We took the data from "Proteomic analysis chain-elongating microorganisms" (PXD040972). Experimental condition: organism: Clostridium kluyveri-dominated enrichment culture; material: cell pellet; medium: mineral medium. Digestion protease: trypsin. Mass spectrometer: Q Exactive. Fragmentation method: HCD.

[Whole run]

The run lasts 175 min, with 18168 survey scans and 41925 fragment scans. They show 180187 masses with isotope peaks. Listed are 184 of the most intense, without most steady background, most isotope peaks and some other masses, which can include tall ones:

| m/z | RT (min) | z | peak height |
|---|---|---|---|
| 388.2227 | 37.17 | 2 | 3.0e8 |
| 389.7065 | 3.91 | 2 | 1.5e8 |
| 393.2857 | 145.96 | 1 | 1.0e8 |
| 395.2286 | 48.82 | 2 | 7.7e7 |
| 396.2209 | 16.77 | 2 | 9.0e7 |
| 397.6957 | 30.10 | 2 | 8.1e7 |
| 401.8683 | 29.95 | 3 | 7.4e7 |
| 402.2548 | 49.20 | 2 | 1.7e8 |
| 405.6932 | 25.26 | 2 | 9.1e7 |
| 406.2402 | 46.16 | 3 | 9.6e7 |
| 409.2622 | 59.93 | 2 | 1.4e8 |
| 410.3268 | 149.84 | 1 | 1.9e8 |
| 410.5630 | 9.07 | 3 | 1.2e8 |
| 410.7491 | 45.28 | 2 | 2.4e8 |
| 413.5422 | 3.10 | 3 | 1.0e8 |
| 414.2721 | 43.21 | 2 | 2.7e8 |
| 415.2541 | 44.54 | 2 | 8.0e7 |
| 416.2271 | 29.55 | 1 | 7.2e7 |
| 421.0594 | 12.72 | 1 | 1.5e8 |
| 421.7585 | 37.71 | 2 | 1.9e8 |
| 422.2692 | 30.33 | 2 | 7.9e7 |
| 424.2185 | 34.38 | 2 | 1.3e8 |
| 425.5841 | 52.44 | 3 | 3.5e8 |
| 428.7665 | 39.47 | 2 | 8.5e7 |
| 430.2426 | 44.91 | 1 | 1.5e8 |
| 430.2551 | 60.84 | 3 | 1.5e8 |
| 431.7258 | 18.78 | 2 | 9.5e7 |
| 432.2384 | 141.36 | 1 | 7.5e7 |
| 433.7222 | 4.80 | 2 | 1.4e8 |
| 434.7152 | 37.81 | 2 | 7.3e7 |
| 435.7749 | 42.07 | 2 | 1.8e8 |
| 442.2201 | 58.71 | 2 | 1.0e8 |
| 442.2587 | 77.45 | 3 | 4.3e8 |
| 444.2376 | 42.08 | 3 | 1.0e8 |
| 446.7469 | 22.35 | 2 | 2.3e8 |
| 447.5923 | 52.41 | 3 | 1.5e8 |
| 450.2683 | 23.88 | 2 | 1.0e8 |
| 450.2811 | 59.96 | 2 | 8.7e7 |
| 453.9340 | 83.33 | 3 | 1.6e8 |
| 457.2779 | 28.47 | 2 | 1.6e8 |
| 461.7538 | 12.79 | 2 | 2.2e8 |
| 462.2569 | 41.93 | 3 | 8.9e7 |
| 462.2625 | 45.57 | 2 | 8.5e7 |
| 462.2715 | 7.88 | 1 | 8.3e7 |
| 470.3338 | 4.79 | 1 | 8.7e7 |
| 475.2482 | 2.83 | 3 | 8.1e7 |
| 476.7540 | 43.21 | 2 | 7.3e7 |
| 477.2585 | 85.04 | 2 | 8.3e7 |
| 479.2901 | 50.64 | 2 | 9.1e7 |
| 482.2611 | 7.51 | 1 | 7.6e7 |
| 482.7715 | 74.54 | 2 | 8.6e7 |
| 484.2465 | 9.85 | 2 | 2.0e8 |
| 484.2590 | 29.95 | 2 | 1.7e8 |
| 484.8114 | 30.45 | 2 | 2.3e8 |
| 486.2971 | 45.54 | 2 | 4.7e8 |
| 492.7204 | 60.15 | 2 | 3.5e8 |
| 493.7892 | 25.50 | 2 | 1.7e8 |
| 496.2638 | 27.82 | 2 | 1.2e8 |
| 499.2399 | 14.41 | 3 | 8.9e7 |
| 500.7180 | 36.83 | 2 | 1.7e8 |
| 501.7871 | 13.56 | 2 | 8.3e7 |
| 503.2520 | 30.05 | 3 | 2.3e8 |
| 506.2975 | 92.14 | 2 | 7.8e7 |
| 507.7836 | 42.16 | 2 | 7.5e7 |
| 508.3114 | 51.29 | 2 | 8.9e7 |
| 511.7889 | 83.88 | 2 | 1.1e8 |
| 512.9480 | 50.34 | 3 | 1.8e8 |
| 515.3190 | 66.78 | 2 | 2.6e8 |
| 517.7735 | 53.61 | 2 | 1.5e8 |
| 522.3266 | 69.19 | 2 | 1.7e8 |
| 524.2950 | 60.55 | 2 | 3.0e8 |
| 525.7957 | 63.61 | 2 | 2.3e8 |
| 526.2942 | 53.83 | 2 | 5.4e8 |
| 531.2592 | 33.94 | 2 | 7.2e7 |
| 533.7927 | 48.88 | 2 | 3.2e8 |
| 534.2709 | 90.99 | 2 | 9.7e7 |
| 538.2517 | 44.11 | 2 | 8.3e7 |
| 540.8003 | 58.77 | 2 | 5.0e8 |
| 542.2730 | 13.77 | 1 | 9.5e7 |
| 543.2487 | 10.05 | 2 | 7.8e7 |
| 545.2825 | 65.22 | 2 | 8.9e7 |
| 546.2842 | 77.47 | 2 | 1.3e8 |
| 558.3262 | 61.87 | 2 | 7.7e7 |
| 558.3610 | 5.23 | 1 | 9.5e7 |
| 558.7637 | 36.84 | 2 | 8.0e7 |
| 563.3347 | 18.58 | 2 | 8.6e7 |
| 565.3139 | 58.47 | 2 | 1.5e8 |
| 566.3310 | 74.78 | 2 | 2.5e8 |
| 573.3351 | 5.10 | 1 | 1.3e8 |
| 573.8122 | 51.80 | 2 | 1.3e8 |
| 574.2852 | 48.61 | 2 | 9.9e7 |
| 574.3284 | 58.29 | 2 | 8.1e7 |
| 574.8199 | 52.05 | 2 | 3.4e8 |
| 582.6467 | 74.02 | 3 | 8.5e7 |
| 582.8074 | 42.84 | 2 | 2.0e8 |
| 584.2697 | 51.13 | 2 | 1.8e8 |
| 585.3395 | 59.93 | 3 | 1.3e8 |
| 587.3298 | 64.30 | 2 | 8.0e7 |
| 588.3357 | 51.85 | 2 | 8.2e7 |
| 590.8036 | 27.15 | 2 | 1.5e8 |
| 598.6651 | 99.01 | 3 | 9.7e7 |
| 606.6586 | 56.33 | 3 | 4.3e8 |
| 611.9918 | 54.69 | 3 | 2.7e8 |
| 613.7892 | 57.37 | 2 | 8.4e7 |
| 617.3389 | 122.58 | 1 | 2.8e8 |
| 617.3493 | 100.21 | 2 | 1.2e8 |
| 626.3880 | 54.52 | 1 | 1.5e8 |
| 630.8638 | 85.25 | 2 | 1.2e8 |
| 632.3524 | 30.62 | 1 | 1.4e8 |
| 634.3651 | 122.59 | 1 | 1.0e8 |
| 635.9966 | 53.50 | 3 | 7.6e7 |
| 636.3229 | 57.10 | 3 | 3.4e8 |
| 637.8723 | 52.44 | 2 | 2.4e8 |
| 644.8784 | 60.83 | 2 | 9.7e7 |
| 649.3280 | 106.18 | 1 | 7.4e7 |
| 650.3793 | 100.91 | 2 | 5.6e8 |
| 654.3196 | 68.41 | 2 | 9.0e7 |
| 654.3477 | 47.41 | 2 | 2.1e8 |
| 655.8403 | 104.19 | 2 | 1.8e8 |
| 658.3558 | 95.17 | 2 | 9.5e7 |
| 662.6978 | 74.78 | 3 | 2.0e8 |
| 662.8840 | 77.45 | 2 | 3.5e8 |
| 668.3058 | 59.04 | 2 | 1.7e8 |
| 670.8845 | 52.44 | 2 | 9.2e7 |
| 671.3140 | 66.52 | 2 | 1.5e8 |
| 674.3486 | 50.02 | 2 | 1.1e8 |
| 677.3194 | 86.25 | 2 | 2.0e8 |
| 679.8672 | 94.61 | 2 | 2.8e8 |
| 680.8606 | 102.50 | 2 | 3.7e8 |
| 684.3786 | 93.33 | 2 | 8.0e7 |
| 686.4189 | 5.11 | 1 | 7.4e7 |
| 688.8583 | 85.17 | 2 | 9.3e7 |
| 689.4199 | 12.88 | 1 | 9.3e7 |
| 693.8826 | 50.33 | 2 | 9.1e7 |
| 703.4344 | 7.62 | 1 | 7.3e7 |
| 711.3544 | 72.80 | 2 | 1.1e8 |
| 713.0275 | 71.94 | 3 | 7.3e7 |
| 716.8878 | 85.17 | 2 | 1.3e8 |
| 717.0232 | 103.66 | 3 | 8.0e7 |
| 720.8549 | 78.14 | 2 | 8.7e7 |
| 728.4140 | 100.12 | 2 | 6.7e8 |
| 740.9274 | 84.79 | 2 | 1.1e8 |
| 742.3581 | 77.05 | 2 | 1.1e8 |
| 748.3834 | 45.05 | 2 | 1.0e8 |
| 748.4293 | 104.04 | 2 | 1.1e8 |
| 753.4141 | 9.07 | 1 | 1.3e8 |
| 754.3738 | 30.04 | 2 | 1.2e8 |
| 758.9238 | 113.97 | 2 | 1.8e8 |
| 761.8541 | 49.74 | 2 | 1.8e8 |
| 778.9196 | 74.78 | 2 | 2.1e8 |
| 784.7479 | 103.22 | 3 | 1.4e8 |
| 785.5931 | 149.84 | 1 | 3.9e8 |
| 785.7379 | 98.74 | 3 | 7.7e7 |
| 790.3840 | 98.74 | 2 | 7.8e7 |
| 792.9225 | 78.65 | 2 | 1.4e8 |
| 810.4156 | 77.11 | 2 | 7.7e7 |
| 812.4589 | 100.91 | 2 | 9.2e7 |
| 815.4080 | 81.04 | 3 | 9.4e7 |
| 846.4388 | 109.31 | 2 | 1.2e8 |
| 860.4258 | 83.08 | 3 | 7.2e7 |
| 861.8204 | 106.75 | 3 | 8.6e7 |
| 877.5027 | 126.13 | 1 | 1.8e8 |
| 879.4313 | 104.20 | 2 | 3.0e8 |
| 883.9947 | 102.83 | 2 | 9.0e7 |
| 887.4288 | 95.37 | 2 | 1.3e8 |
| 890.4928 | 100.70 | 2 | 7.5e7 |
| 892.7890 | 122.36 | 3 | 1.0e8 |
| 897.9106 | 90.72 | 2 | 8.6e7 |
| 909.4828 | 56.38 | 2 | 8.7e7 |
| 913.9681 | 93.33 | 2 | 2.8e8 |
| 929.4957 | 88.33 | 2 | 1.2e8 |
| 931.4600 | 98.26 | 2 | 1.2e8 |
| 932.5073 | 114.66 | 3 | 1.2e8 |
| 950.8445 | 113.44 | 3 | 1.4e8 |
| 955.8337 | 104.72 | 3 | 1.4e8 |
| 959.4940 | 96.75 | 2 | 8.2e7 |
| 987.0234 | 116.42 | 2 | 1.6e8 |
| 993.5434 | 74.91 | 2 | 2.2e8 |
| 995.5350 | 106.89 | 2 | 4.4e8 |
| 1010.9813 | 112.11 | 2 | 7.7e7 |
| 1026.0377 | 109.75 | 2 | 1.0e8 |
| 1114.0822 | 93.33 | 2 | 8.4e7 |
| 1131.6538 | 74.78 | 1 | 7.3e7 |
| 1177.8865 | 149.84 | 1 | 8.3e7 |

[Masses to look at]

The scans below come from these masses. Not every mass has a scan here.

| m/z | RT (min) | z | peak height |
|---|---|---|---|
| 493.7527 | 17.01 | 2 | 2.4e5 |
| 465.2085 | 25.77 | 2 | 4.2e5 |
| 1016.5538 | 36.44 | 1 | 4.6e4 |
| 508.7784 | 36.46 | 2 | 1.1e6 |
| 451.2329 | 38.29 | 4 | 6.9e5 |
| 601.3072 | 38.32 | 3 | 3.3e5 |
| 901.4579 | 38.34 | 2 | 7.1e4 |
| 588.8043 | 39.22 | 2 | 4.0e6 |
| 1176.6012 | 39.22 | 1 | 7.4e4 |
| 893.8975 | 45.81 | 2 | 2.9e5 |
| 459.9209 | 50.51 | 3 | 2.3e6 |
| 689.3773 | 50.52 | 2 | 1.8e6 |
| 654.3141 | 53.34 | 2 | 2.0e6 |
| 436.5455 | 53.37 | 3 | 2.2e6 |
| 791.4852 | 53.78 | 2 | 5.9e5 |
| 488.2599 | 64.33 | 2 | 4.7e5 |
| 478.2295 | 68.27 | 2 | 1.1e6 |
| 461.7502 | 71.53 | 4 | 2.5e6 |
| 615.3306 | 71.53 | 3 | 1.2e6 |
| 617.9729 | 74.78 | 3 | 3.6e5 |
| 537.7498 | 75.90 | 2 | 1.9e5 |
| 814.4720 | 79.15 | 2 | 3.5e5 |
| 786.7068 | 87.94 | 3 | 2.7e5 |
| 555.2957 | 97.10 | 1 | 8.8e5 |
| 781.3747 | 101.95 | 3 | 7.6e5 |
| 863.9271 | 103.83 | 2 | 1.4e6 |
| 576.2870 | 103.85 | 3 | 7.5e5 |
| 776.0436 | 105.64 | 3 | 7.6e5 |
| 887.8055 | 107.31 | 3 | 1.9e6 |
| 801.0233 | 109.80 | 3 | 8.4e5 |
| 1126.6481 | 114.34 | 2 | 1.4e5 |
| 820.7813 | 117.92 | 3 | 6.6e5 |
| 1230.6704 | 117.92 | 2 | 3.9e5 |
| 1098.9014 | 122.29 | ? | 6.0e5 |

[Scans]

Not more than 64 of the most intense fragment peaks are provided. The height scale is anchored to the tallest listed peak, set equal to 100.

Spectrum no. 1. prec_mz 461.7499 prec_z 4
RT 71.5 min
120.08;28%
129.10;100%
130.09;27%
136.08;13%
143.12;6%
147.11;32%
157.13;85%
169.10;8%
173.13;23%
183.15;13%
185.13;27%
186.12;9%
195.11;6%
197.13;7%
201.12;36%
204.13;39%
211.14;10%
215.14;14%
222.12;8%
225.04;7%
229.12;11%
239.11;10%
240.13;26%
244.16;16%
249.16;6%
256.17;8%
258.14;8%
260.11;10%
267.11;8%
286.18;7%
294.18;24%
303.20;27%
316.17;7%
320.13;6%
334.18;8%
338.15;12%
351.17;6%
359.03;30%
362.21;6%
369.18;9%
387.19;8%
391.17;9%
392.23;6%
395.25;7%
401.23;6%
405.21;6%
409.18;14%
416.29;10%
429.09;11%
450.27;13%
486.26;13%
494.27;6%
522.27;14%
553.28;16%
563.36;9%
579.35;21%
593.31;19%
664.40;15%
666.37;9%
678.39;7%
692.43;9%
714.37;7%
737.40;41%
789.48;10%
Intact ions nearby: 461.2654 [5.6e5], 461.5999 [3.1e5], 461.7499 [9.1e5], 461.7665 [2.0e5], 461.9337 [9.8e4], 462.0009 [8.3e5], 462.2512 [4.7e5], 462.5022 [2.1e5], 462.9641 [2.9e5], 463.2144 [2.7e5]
Plausible peptides:
* VEKEIDIDTHTIFVGK 0.99
Annotation:
120.08	immonium F
129.10	y(1)-18
130.09	y(1)-17
147.11	y(1)
186.12	y(2)-18
201.12	a(2)
204.13	y(2)
229.12	b(2)
286.18	y(3)-17
303.20	y(3)
362.21	int. TIF
369.18	int. EKE-18
387.19	int. EKE
392.23	y(7)-18^2
401.23	y(7)^2
450.27	y(4)
486.26	b(4)
522.27	b(9)^2
563.36	y(5)
664.40	y(6)
714.37	b(6)
Probably co-isolated: EHAALAPLYLGVK (3+), giving b(2) 267.11, b(3) 338.15, b(4) 409.18, y(4) 416.29, y(5) 579.35, b(6) 593.31, y(6) 692.43, y(7) 789.48

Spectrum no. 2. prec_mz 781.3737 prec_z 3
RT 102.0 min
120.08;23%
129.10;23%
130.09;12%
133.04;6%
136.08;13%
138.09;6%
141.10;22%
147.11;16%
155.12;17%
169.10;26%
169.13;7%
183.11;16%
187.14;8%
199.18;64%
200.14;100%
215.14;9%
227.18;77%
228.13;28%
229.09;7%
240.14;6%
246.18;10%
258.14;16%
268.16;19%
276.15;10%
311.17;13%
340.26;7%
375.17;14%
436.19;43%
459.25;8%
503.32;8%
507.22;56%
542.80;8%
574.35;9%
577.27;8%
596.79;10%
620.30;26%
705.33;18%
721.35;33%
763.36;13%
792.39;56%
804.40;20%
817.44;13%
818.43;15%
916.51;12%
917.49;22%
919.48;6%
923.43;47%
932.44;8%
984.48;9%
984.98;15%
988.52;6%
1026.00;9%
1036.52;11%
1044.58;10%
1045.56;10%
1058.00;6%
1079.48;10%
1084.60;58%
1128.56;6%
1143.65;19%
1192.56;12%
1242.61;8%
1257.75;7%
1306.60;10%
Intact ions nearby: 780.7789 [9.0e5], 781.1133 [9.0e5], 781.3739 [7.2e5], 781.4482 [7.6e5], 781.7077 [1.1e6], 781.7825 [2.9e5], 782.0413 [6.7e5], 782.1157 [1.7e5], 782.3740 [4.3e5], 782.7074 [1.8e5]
Plausible peptides:
* NLM(ox)MTRPAFGGNLMATIAC(cam)EK 0.98
Annotation:
120.08	immonium F
129.10	y(1)-18
130.09	y(1)-17
133.04	immonium C(cam)
141.10	int. PA-28
147.11	y(1)
169.10	int. PA
187.14	int. TI-28
200.14	a(2)
215.14	int. TI
228.13	b(2)
229.09	int. GGN
258.14	y(2)-18
276.15	y(2)
311.17	b(3)-64
375.17	b(3)
436.19	y(3)
507.22	y(4)
596.79	b(11)^2
620.30	y(5)
721.35	y(6)
763.36	b(6)
792.39	y(7)
923.43	y(8)
984.48	y(18)^2
984.98	y(18)^2 iso1
1026.00	y(19)-64^2
1036.52	y(9)
1058.00	y(19)^2
1128.56	b(11)-64
1192.56	b(11)
1242.61	b(12)-64
1306.60	b(12)
Probably co-isolated: LLLPNVHEQVIPAVNEATGVVK (3+), giving b(2) 227.18, y(2) 246.18, b(3) 340.26, y(5) 503.32, y(6) 574.35, y(8) 817.44, y(9) 916.51, b(9) 1044.58, y(11) 1084.60, b(10) 1143.65

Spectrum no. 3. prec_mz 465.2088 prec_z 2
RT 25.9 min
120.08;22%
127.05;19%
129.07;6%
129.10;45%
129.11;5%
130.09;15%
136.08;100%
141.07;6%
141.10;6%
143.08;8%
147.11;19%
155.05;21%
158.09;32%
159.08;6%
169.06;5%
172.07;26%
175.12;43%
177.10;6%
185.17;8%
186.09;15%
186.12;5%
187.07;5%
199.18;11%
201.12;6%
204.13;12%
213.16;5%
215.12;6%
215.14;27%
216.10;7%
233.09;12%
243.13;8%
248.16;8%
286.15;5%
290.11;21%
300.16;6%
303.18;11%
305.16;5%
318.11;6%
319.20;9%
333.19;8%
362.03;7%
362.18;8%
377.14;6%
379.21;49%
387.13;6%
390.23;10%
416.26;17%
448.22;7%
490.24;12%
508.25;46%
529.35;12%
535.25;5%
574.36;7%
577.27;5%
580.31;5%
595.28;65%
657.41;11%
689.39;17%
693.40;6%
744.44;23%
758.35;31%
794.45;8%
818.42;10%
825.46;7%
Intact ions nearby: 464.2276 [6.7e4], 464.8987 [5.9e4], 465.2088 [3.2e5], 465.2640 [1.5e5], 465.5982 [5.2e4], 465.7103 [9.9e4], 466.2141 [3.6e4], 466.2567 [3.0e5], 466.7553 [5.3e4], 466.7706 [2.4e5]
Plausible peptides:
* NGYTDFGR 0.60
* anything else 0.40
Annotation:
120.08	immonium F
136.08	immonium Y
155.05	b(2)-17
158.09	y(1)-17
172.07	b(2)
175.12	y(1)
215.12	y(2)-17
318.11	b(3)-17
362.18	y(3)-17
379.21	y(3)
577.27	y(5)-18
595.28	y(5)
758.35	y(6)

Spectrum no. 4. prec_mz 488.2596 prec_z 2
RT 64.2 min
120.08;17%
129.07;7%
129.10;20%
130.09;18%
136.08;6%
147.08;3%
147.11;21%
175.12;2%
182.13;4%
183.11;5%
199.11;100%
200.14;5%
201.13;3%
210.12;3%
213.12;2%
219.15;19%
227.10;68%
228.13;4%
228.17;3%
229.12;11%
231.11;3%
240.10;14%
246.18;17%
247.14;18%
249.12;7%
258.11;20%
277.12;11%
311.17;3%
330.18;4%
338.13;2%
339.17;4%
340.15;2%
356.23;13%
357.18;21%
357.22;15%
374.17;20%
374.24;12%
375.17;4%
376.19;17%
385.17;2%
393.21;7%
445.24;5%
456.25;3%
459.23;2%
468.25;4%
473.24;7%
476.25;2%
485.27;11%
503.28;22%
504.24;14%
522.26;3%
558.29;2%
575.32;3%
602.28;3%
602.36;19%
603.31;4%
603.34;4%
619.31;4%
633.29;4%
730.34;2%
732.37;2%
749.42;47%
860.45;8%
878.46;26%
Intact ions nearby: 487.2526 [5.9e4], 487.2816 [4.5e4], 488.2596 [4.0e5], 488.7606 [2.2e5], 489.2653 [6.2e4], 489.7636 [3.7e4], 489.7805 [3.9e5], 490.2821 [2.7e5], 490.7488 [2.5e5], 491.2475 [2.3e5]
Plausible peptides:
* PEFVEQVK 0.99
Annotation:
120.08	immonium F
129.10	y(1)-18
130.09	y(1)-17
147.11	y(1)
199.11	a(2)
200.14	int. QV-28
201.13	int. VE-28
219.15	int. FV-28
227.10	b(2)
228.13	int. QV
228.17	y(2)-18
229.12	int. VE
240.10	int. EQ-18
246.18	y(2)
247.14	int. FV
249.12	int. EF-28
258.11	int. EQ
277.12	int. EF
339.17	int. VEQ-18
356.23	y(3)-18
357.18	int. VEQ
357.22	y(3)-17
374.17	b(3)
374.24	y(3)
376.19	int. EFV
445.24	a(4)
456.25	int. VEQV
473.24	b(4)
485.27	y(4)-18
503.28	y(4)
602.28	b(5)
602.36	y(5)
730.34	b(6)
749.42	y(6)
860.45	y(7)-18
878.46	y(7)

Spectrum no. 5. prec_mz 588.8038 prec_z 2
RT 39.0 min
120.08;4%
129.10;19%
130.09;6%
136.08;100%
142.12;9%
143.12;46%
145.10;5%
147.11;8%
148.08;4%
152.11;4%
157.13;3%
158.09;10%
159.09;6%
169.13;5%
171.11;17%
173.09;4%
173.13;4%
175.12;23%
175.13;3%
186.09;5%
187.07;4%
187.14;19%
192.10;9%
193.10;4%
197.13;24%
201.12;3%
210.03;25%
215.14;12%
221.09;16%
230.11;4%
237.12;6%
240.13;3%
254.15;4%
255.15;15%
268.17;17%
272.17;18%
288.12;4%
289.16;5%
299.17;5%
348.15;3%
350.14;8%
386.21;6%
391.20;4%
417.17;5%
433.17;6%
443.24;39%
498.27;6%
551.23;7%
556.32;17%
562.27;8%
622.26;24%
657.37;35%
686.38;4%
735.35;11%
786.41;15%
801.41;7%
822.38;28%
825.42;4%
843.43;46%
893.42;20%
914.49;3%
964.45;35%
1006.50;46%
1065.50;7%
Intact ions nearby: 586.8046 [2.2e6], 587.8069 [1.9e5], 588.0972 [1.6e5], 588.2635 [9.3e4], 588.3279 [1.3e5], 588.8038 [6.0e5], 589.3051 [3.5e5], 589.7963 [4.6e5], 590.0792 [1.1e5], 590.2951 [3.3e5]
Plausible peptides:
* AVYGETIGNPR 0.99
Annotation:
136.08	immonium Y
143.12	a(2)
158.09	y(1)-17
171.11	b(2)
175.12	y(1)
187.07	int. GE
187.14	int. TI-28
193.10	int. YG-28
197.13	int. TI-18
215.14	int. TI
221.09	int. YG
255.15	y(2)-17
272.17	y(2)
288.12	int. GET
350.14	int. YGE
386.21	y(3)
391.20	b(4)
443.24	y(4)
556.32	y(5)
657.37	y(6)
786.41	y(7)
825.42	y(8)-18
843.43	y(8)
1006.50	y(9)

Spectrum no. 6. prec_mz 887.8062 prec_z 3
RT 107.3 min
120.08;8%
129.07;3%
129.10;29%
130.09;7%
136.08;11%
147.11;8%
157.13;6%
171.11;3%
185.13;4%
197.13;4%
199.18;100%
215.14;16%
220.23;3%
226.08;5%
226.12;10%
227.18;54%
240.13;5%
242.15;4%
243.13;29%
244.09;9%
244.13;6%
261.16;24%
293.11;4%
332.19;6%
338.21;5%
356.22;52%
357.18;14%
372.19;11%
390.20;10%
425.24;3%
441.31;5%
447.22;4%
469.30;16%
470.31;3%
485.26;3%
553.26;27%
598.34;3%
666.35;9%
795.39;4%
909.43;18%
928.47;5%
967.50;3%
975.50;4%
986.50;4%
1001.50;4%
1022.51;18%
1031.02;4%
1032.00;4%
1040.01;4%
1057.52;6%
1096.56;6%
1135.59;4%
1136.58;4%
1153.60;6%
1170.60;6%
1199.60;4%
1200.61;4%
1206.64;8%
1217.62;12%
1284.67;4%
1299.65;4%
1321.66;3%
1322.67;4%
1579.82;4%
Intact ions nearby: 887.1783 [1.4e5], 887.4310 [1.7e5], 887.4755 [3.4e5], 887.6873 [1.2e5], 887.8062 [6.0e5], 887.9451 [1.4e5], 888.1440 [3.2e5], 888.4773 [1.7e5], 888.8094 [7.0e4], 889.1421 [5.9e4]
Plausible peptides:
* IIELLENEKKEDALLNEIYENK isolated at M+1 0.99
Annotation:
129.10	y(1)-18
130.09	y(1)-17
136.08	immonium Y
147.11	y(1)
157.13	int. AL-28
185.13	int. AL
199.18	a(2)
215.14	int. IE-28
226.08	int. EN-18
227.18	b(2)
243.13	int. IE
244.09	int. EN
244.13	y(2)-17
261.16	y(2)
293.11	int. YE
338.21	b(3)-18
356.22	b(3)
357.18	int. LEN
372.19	y(3)-18
390.20	y(3)
441.31	a(4)
469.30	b(4)
485.26	int. ELLE
553.26	y(4)
666.35	y(5)
795.39	y(6)
909.43	y(7)
975.50	y(16)^2
1022.51	y(8)
1031.02	y(17)-18^2
1040.01	y(17)^2
1096.56	y(18)^2
1135.59	y(9)
1200.61	b(20)^2
1206.64	y(10)
1217.62	y(20)^2
1321.66	y(11)
1322.67	y(11) iso1

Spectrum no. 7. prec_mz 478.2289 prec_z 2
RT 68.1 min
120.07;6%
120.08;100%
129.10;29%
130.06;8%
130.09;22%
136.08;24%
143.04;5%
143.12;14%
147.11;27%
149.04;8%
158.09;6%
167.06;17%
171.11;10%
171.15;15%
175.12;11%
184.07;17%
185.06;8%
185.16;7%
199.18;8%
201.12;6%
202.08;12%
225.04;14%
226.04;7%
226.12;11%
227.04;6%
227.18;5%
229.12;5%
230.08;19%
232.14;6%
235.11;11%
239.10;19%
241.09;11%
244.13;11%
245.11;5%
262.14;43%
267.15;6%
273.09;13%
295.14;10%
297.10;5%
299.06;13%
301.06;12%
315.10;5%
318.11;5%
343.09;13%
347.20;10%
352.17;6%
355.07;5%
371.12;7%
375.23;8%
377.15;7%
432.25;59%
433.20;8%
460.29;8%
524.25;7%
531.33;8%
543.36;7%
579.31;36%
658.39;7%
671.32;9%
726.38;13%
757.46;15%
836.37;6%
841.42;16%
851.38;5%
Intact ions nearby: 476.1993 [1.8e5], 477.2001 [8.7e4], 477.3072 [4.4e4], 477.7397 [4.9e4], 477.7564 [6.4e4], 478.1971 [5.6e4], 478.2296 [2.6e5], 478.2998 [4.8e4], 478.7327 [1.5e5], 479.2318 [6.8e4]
Plausible peptides:
* NDFFGIDK 0.99
Annotation:
120.08	immonium F
129.10	y(1)-18
130.09	y(1)-17
143.12	int. GI-28
147.11	y(1)
171.11	int. GI
201.12	int. ID-28
202.08	a(2)
229.12	int. ID
230.08	b(2)
244.13	y(2)-18
245.11	y(2)-17
262.14	y(2)
267.15	int. FF-28
295.14	int. FF
352.17	int. FFG
375.23	y(3)
377.15	b(3)
432.25	y(4)
579.31	y(5)
726.38	y(6)
841.42	y(7)

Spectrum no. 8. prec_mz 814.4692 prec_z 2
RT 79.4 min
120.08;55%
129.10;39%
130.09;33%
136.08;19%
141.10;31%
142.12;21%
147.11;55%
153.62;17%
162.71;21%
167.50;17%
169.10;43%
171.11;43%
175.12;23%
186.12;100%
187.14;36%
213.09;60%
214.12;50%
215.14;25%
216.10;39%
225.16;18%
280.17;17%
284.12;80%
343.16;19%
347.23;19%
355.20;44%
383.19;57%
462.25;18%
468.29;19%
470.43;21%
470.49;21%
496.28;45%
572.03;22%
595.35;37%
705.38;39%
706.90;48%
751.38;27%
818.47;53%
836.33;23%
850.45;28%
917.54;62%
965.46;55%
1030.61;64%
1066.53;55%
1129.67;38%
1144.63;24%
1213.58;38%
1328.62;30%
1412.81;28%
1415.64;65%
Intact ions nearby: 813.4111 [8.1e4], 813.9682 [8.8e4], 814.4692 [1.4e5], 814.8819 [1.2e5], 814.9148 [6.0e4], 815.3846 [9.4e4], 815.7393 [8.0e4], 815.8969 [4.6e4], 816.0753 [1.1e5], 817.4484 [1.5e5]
Plausible peptides:
* ITPDAVLVIKDDTVK isolated at M+1 0.99
Annotation:
129.10	y(1)-18
130.09	y(1)-17
147.11	y(1)
187.14	a(2)
215.14	b(2)
284.12	int. PDA
347.23	y(3)
383.19	int. PDAV
462.25	y(4)
496.28	int. PDAVL
595.35	int. PDAVLV
705.38	y(6)
706.90	y(13)^2
818.47	y(7)
917.54	y(8)
1030.61	y(9)
1129.67	y(10)
1412.81	y(13)

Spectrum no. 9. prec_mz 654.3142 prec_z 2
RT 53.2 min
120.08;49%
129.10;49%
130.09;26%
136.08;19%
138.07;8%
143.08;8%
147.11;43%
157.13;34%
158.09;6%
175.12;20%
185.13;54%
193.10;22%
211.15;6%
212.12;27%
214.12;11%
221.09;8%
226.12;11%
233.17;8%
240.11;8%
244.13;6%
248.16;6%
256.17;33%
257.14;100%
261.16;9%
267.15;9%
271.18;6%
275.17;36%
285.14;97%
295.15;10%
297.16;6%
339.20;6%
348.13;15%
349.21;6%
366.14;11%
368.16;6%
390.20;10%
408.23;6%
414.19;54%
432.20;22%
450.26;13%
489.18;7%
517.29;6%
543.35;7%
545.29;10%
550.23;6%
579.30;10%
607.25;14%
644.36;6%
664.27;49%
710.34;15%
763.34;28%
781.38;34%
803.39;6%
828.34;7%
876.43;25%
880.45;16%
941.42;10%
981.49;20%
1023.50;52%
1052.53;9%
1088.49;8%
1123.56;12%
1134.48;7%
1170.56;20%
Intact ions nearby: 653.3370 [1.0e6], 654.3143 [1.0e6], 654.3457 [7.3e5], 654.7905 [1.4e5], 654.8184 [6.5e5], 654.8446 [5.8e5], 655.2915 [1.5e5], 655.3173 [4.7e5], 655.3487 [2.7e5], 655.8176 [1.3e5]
Plausible peptides:
* HFFLVGGC(cam)DGAK 0.99
Annotation:
120.08	immonium F
129.10	y(1)-18
130.09	y(1)-17
147.11	y(1)
214.12	int. VGG
233.17	int. FL-28
257.14	a(2)
261.16	int. FL
267.15	int. FF-28
275.17	y(3)
285.14	b(2)
295.15	int. FF
390.20	y(4)
408.23	int. FFL
414.19	b(3)-18
432.20	b(3)
517.29	a(4)
545.29	b(4)
550.23	y(5)
607.25	y(6)
644.36	b(5)
664.27	y(7)
763.34	y(8)
876.43	y(9)
1023.50	y(10)
1170.56	y(11)

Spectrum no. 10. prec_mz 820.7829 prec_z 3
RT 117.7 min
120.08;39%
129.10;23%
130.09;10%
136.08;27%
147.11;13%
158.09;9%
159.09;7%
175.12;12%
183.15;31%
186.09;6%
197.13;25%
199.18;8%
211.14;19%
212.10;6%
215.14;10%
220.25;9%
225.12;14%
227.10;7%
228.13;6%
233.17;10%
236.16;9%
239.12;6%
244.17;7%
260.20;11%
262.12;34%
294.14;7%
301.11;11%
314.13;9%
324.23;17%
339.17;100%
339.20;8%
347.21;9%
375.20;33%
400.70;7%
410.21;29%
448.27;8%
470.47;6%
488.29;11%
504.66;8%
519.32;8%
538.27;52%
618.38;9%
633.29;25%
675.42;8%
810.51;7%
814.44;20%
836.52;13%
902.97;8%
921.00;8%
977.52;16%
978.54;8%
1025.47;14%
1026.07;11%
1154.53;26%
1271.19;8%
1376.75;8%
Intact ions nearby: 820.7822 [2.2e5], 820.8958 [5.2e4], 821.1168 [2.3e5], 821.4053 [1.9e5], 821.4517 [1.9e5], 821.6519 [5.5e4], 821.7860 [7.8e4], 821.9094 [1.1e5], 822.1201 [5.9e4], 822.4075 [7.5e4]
Plausible peptides:
* (pyro)-QLNAPILLTHGQTLETEVASTIK 0.99
Annotation:
129.10	y(1)-18
130.09	y(1)-17
147.11	y(1)
197.13	a(2)
225.12	b(2)
260.20	y(2)
324.23	int. PIL
339.17	b(3)
410.21	b(4)
448.27	y(4)
519.32	y(5)
618.38	y(6)
921.00	y(17)^2
977.52	y(9)
1026.07	y(19)^2
1376.75	y(13)

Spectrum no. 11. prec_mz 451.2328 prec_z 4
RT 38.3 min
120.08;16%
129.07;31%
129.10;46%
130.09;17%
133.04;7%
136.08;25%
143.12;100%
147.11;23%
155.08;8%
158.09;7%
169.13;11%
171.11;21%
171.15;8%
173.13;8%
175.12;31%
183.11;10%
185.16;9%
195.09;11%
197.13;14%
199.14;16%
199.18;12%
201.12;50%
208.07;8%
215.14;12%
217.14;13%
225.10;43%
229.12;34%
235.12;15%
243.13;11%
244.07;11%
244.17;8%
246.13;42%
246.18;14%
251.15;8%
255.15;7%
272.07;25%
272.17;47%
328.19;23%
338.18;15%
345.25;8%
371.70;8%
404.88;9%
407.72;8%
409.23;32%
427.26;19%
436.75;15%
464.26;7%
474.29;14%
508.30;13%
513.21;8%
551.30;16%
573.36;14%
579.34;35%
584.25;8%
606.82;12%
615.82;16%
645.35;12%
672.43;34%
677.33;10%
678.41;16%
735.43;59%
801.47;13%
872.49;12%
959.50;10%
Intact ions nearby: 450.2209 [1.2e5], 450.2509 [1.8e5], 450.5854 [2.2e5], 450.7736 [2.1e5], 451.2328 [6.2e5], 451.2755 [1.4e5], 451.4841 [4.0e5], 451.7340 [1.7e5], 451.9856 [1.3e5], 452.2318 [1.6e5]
Plausible peptides:
* AVQC(cam)IEAASHGVAVHPR 0.99
Annotation:
133.04	immonium C(cam)
143.12	a(2)
158.09	y(1)-17
171.11	b(2)
175.12	y(1)
255.15	y(2)-17
272.17	y(2)
409.23	y(3)
436.75	y(8)^2
508.30	y(4)
551.30	y(11)^2
579.34	y(5)
606.82	y(12)-18^2
615.82	y(12)^2
678.41	y(6)
735.43	y(7)
872.49	y(8)

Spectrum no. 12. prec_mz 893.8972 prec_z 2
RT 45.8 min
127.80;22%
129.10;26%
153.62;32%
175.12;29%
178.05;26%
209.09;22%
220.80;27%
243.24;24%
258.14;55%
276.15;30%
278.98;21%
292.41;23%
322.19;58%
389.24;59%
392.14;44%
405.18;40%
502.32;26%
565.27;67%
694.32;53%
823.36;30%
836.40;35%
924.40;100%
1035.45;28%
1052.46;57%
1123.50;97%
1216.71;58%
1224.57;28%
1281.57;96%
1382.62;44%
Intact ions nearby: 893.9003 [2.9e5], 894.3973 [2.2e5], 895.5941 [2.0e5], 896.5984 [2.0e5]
Plausible peptides:
* LSGM(ox)TGTAQTEENEFR 0.99
Annotation:
175.12	y(1)
258.14	b(3)
322.19	y(2)
405.18	b(4)
565.27	y(4)
694.32	y(5)
823.36	y(6)
924.40	y(7)
1035.45	y(8)-17
1052.46	y(8)
1123.50	y(9)
1224.57	y(10)
1281.57	y(11)
1382.62	y(12)

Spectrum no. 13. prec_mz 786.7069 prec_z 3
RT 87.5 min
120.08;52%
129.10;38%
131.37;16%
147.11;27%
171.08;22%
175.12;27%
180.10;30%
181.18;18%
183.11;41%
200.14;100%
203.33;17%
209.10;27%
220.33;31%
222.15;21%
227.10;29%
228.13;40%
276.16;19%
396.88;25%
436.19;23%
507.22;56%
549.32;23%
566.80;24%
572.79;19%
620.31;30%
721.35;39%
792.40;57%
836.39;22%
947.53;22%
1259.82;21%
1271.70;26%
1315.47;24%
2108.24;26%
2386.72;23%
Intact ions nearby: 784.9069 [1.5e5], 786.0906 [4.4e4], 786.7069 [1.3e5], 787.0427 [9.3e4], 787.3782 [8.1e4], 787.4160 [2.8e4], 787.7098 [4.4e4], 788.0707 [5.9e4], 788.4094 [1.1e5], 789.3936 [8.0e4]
Plausible peptides:
* NLMM(ox)TRPAFGGNLM(ox)ATIAC(cam)EK 0.45
* NLM(ox)M(ox)TRPAFGGNLMATIAC(cam)EK 0.30
* NLM(ox)MTRPAFGGNLM(ox)ATIAC(cam)EK 0.15
Annotation, assuming the first:
120.08	immonium F
129.10	y(1)-18
147.11	y(1)
200.14	a(2)
228.13	b(2)
276.16	y(2)
436.19	y(3)
507.22	y(4)
620.31	y(5)
721.35	y(6)
792.40	y(7)

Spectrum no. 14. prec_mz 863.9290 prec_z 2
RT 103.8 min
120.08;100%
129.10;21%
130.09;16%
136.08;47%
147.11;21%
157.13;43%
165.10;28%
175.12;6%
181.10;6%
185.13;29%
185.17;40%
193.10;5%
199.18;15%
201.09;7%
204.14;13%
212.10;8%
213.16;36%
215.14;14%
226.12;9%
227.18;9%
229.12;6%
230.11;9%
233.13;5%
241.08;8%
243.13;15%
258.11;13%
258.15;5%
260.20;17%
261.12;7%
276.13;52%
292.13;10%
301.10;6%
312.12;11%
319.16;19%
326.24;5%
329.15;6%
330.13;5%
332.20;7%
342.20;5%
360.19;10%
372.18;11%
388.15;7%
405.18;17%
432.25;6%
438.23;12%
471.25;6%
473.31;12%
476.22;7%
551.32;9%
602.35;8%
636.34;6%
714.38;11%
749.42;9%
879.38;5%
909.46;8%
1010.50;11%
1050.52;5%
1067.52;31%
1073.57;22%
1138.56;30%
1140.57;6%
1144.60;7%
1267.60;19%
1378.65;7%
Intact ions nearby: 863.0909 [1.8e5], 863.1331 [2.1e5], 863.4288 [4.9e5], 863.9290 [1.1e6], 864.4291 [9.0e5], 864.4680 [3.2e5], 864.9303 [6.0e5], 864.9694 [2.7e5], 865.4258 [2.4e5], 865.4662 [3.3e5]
Plausible peptides:
* AIFQEAGTC(cam)FENVIK 0.99
Annotation:
120.08	immonium F
129.10	y(1)-18
130.09	y(1)-17
147.11	y(1)
157.13	a(2)
185.13	b(2)
212.10	int. AGT-18
230.11	int. AGT
258.11	int. EAG
260.20	y(2)
329.15	int. QEA
332.20	b(3)
405.18	int. FQE
473.31	y(4)
476.22	int. FQEA
602.35	y(5)
749.42	y(6)
909.46	y(7)
1010.50	y(8)
1067.52	y(9)
1138.56	y(10)
1267.60	y(11)
1378.65	y(12)-17

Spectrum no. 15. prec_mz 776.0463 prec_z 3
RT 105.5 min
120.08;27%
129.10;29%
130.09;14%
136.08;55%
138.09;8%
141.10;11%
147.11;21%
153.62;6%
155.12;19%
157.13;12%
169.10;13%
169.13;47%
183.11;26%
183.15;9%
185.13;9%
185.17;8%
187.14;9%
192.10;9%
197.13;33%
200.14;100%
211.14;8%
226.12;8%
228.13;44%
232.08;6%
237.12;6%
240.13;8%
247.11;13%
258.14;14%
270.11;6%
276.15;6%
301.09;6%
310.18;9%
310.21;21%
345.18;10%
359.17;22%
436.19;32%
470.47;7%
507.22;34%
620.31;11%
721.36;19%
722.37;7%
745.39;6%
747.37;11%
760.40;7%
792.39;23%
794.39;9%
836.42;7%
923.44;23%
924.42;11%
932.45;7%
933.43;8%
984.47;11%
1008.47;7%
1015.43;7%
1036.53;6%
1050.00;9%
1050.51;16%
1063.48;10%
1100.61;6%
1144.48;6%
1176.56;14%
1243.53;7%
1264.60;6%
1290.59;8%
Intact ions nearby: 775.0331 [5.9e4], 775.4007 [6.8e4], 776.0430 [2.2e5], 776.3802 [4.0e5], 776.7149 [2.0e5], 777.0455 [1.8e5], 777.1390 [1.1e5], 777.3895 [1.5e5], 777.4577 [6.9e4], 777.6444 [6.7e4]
Relative to scan 2, this peptide measures about 15.98 Da lighter. Recurring here: that scan's y(3), y(4), y(5), y(6), y(7), y(8), y(9) and y(18)^2. Shifted by that mass, divided by the ion's charge: scan 2's b(6) to 747.37, b(11) to 1176.56, b(12) to 1290.59, y(19)^2 to 1050.00.
Plausible peptides:
* NLMMTRPAFGGNLMATIAC(cam)EK 0.99
Annotation:
120.08	immonium F
129.10	y(1)-18
130.09	y(1)-17
141.10	int. PA-28
147.11	y(1)
157.13	int. IA-28
169.10	int. PA
185.13	int. IA
200.14	a(2)
228.13	b(2)
232.08	int. AC(cam)
258.14	y(2)-18
276.15	y(2)
359.17	b(3)
436.19	y(3)
507.22	y(4)
620.31	y(5)
721.36	y(6)
747.37	b(6)
792.39	y(7)
794.39	b(15)-18^2
923.44	y(8)
984.47	y(18)^2
1036.53	y(9)
1050.00	y(19)^2
1050.51	y(19)^2 iso1
1176.56	b(11)
1264.60	y(12)
1290.59	b(12)

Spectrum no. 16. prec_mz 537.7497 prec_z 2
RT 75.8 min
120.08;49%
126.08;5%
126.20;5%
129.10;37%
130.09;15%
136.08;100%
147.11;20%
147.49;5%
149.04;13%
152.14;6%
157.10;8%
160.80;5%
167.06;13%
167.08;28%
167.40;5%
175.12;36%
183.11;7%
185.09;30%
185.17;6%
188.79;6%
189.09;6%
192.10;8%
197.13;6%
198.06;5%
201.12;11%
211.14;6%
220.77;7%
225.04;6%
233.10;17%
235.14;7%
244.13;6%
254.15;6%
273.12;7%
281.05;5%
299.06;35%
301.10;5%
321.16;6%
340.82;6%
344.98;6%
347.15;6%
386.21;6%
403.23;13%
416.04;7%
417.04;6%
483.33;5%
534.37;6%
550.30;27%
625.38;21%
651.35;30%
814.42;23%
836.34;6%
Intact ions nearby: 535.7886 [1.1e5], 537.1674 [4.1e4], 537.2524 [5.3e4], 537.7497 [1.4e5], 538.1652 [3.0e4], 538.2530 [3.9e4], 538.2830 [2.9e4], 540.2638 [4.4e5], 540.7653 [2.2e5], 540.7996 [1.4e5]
Plausible peptides:
* EMYTFLDR 0.98
Annotation:
120.08	immonium F
136.08	immonium Y
175.12	y(1)
233.10	a(2)
273.12	y(2)-17
386.21	y(3)-17
403.23	y(3)
550.30	y(4)
651.35	y(5)
814.42	y(6)

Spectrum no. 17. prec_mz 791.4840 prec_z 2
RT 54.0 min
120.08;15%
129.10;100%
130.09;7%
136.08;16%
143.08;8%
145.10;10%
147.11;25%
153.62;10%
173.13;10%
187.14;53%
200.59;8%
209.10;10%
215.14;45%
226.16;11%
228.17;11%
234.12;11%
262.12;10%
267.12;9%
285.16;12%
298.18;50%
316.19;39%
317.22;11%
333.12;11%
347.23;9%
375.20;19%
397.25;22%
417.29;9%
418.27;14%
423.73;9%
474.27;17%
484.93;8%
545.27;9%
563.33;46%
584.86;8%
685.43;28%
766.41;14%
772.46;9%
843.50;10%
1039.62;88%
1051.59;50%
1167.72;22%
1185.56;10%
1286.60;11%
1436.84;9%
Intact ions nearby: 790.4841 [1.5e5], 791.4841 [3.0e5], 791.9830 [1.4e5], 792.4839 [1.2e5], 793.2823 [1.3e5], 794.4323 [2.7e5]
Plausible peptides:
* TITVKPVASPGIATVK 0.99
Annotation:
129.10	y(1)-18
130.09	y(1)-17
147.11	y(1)
187.14	a(2)
215.14	b(2)
226.16	int. KP
228.17	y(2)-18
298.18	b(3)-18
316.19	b(3)
347.23	y(3)
397.25	b(4)-18
418.27	y(4)
685.43	y(7)
772.46	y(8)
843.50	y(9)
1039.62	y(11)
1167.72	y(12)

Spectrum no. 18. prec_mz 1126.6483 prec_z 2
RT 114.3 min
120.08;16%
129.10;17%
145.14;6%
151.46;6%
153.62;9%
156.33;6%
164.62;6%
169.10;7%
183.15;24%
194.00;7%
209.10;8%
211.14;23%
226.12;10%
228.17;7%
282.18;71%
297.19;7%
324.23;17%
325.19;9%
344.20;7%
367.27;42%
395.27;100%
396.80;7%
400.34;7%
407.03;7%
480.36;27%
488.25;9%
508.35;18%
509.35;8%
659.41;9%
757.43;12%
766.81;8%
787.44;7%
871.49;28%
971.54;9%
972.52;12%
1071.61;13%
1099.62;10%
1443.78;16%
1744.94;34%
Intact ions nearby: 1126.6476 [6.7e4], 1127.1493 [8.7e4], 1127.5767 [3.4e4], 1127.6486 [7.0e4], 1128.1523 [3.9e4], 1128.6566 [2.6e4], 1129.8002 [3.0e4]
Plausible peptides:
* LPIAIPAGVTFTVTPDNVVTVK 0.90
Annotation:
120.08	immonium F
129.10	y(1)-18
169.10	int. PA
183.15	a(2)
211.14	b(2)
226.12	int. PAG
228.17	y(2)-18
282.18	int. PIA
324.23	b(3)
325.19	int. PAGV
367.27	a(4)
395.27	b(4)
480.36	a(5)
508.35	b(5)
659.41	y(6)
871.49	y(8)
972.52	y(9)
1071.61	y(10)
1744.94	y(17)

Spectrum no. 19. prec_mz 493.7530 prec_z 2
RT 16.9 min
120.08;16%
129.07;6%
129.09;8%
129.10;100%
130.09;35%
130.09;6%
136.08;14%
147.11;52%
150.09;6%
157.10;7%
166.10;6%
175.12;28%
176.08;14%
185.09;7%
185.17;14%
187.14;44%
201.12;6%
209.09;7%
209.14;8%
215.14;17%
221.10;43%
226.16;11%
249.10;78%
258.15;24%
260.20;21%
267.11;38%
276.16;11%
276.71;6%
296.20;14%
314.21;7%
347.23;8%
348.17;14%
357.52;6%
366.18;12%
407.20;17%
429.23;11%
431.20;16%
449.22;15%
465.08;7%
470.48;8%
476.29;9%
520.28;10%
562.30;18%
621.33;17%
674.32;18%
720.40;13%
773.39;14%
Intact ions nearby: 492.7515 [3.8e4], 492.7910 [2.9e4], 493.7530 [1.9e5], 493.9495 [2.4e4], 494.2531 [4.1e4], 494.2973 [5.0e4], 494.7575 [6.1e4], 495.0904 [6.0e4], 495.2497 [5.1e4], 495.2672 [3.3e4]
Plausible peptides:
* EHVTLMEK 0.99
Annotation:
129.10	y(1)-18
130.09	y(1)-17
147.11	y(1)
187.14	int. TL-28
201.12	int. VT
215.14	int. TL
249.10	b(2)-18
258.15	y(2)-18
267.11	b(2)
276.16	y(2)
296.20	int. VTL-18
314.21	int. VTL
348.17	b(3)-18
366.18	b(3)
407.20	y(3)
429.23	y(7)^2
449.22	b(4)-18
520.28	y(4)
562.30	b(5)-18
621.33	y(5)
720.40	y(6)

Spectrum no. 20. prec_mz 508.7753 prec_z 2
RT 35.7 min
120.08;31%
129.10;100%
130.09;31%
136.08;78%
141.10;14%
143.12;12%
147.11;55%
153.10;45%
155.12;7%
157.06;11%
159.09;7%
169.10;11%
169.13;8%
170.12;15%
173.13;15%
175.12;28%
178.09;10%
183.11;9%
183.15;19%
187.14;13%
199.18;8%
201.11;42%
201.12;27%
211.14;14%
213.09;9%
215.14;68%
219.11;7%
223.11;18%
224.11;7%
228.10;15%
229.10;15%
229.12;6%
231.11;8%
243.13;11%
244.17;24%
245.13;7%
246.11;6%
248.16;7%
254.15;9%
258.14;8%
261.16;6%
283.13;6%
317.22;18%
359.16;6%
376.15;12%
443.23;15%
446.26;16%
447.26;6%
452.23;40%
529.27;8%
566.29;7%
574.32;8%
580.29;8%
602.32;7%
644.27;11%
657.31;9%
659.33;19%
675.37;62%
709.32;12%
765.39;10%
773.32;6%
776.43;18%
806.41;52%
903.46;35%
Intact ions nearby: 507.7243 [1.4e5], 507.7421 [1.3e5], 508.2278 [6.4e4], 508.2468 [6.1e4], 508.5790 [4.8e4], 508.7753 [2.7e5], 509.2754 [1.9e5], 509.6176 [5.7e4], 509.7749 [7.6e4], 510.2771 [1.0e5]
Plausible peptides:
* IPMTQEGLK 0.99
Annotation:
129.10	y(1)-18
130.09	y(1)-17
147.11	y(1)
183.15	a(2)
211.14	b(2)
317.22	y(3)
359.16	int. TQE
443.23	b(4)
446.26	y(4)
452.23	y(8)^2
574.32	y(5)
644.27	int. PMTQEG
675.37	y(6)
806.41	y(7)
903.46	y(8)

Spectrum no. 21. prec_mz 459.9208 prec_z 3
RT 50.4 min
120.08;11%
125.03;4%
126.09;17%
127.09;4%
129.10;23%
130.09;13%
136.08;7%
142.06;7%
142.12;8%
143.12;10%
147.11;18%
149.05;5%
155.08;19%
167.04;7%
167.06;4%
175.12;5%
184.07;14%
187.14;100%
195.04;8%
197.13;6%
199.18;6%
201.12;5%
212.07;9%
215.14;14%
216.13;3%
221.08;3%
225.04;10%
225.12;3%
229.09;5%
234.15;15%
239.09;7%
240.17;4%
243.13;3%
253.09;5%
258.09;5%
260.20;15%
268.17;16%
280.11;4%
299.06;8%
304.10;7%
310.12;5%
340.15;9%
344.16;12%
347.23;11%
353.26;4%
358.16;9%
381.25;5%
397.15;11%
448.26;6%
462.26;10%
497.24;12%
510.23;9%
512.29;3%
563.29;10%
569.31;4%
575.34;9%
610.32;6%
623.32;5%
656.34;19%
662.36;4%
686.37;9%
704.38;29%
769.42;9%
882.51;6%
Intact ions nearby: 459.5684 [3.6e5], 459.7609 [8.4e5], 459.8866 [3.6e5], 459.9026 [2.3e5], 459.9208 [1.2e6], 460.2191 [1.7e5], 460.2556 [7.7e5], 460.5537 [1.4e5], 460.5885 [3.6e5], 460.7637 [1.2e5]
Plausible peptides:
* NNPGILISGHDLK 0.99
Annotation:
129.10	y(1)-18
130.09	y(1)-17
147.11	y(1)
212.07	b(2)-17
229.09	b(2)
260.20	y(2)
512.29	y(4)
569.31	y(5)
575.34	y(11)^2
656.34	y(6)
769.42	y(7)
882.51	y(8)

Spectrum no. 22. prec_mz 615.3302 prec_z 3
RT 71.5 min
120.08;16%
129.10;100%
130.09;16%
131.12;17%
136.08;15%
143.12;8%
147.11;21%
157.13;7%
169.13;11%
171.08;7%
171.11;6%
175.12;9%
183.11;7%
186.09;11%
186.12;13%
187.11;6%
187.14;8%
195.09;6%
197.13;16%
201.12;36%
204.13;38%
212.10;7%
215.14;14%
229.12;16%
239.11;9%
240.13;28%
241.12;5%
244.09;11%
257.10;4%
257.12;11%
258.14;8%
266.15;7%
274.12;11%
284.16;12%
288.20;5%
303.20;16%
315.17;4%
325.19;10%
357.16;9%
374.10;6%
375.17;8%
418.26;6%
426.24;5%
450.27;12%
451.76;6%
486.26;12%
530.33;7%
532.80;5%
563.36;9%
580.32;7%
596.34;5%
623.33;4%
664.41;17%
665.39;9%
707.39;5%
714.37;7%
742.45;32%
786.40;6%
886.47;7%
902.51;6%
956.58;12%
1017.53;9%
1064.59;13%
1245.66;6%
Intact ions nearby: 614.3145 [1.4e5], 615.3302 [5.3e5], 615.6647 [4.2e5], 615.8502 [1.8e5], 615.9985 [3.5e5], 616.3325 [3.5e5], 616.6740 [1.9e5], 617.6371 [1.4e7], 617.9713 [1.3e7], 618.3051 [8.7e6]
The same neutral mass as scan 1, at another charge and at about the same time. Shared peaks include that scan's b(4), b(6), y(1), y(2), y(3), y(4), y(5) and y(6).
Plausible peptides:
* VEKEIDIDTHTIFVGK 0.99
Annotation:
120.08	immonium F
129.10	y(1)-18
130.09	y(1)-17
147.11	y(1)
186.12	y(2)-18
187.11	y(2)-17
201.12	a(2)
204.13	y(2)
229.12	b(2)
303.20	y(3)
450.27	y(4)
451.76	y(8)^2
486.26	b(4)
563.36	y(5)
623.33	y(11)^2
664.41	y(6)
714.37	b(6)
902.51	y(8)
1017.53	y(9)
1245.66	y(11)

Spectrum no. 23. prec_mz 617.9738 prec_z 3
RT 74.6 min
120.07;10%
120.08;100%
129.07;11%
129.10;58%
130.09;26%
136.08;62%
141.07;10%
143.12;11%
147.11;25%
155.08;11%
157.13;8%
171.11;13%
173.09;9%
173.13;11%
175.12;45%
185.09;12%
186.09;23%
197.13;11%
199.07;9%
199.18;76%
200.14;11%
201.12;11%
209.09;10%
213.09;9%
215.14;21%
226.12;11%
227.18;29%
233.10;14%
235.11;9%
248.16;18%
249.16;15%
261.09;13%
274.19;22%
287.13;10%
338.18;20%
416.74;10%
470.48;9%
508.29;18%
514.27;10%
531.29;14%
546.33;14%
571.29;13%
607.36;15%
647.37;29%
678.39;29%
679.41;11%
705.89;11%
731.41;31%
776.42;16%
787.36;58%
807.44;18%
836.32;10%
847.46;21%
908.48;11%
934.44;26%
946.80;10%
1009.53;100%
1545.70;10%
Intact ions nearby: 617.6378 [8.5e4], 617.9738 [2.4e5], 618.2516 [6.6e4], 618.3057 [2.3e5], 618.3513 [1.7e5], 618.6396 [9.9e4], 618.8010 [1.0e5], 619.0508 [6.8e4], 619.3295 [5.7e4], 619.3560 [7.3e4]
Plausible peptides:
* GRIEDTDFAAETANLTK 0.99
Annotation:
120.08	immonium F
129.10	y(1)-18
130.09	y(1)-17
147.11	y(1)
248.16	y(2)
287.13	int. TAN
514.27	int. RIED
546.33	y(5)
571.29	b(5)
647.37	y(6)
776.42	y(7)
787.36	b(7)
847.46	y(8)
934.44	b(8)

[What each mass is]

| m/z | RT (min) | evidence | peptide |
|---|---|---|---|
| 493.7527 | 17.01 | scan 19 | EHVTLMEK |
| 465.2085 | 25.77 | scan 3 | NGYTDFGR (uncertain) |
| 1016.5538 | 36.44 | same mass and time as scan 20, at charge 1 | IPMTQEGLK |
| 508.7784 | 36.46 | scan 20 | IPMTQEGLK |
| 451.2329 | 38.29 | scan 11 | AVQC(cam)IEAASHGVAVHPR |
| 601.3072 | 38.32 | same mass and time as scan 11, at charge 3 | AVQC(cam)IEAASHGVAVHPR |
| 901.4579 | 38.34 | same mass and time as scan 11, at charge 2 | AVQC(cam)IEAASHGVAVHPR |
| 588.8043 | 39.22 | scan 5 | AVYGETIGNPR |
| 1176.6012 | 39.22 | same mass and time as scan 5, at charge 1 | AVYGETIGNPR |
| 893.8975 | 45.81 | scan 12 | LSGM(ox)TGTAQTEENEFR |
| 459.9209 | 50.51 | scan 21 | NNPGILISGHDLK |
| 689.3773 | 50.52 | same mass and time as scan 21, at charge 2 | NNPGILISGHDLK |
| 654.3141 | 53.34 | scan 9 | HFFLVGGC(cam)DGAK |
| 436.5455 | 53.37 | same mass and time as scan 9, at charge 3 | HFFLVGGC(cam)DGAK |
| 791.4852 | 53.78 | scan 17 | TITVKPVASPGIATVK |
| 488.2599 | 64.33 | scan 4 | PEFVEQVK |
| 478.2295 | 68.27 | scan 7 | NDFFGIDK |
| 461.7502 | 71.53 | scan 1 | VEKEIDIDTHTIFVGK |
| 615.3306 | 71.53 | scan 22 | VEKEIDIDTHTIFVGK |
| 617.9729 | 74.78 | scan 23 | GRIEDTDFAAETANLTK |
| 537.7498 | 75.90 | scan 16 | EMYTFLDR |
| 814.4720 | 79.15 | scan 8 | ITPDAVLVIKDDTVK isolated at M+1 |
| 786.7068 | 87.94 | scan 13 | NLMM(ox)TRPAFGGNLM(ox)ATIAC(cam)EK (site uncertain) |
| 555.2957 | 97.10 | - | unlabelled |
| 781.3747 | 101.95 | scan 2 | NLM(ox)MTRPAFGGNLMATIAC(cam)EK |
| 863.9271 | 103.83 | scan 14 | AIFQEAGTC(cam)FENVIK |
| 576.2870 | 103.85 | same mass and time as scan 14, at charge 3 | AIFQEAGTC(cam)FENVIK |
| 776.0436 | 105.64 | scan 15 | NLMMTRPAFGGNLMATIAC(cam)EK |
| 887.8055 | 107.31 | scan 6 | IIELLENEKKEDALLNEIYENK isolated at M+1 |
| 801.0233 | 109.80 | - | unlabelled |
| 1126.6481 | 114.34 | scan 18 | LPIAIPAGVTFTVTPDNVVTVK |
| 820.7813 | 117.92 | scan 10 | (pyro)-QLNAPILLTHGQTLETEVASTIK |
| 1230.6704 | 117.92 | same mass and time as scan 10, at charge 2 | (pyro)-QLNAPILLTHGQTLETEVASTIK |
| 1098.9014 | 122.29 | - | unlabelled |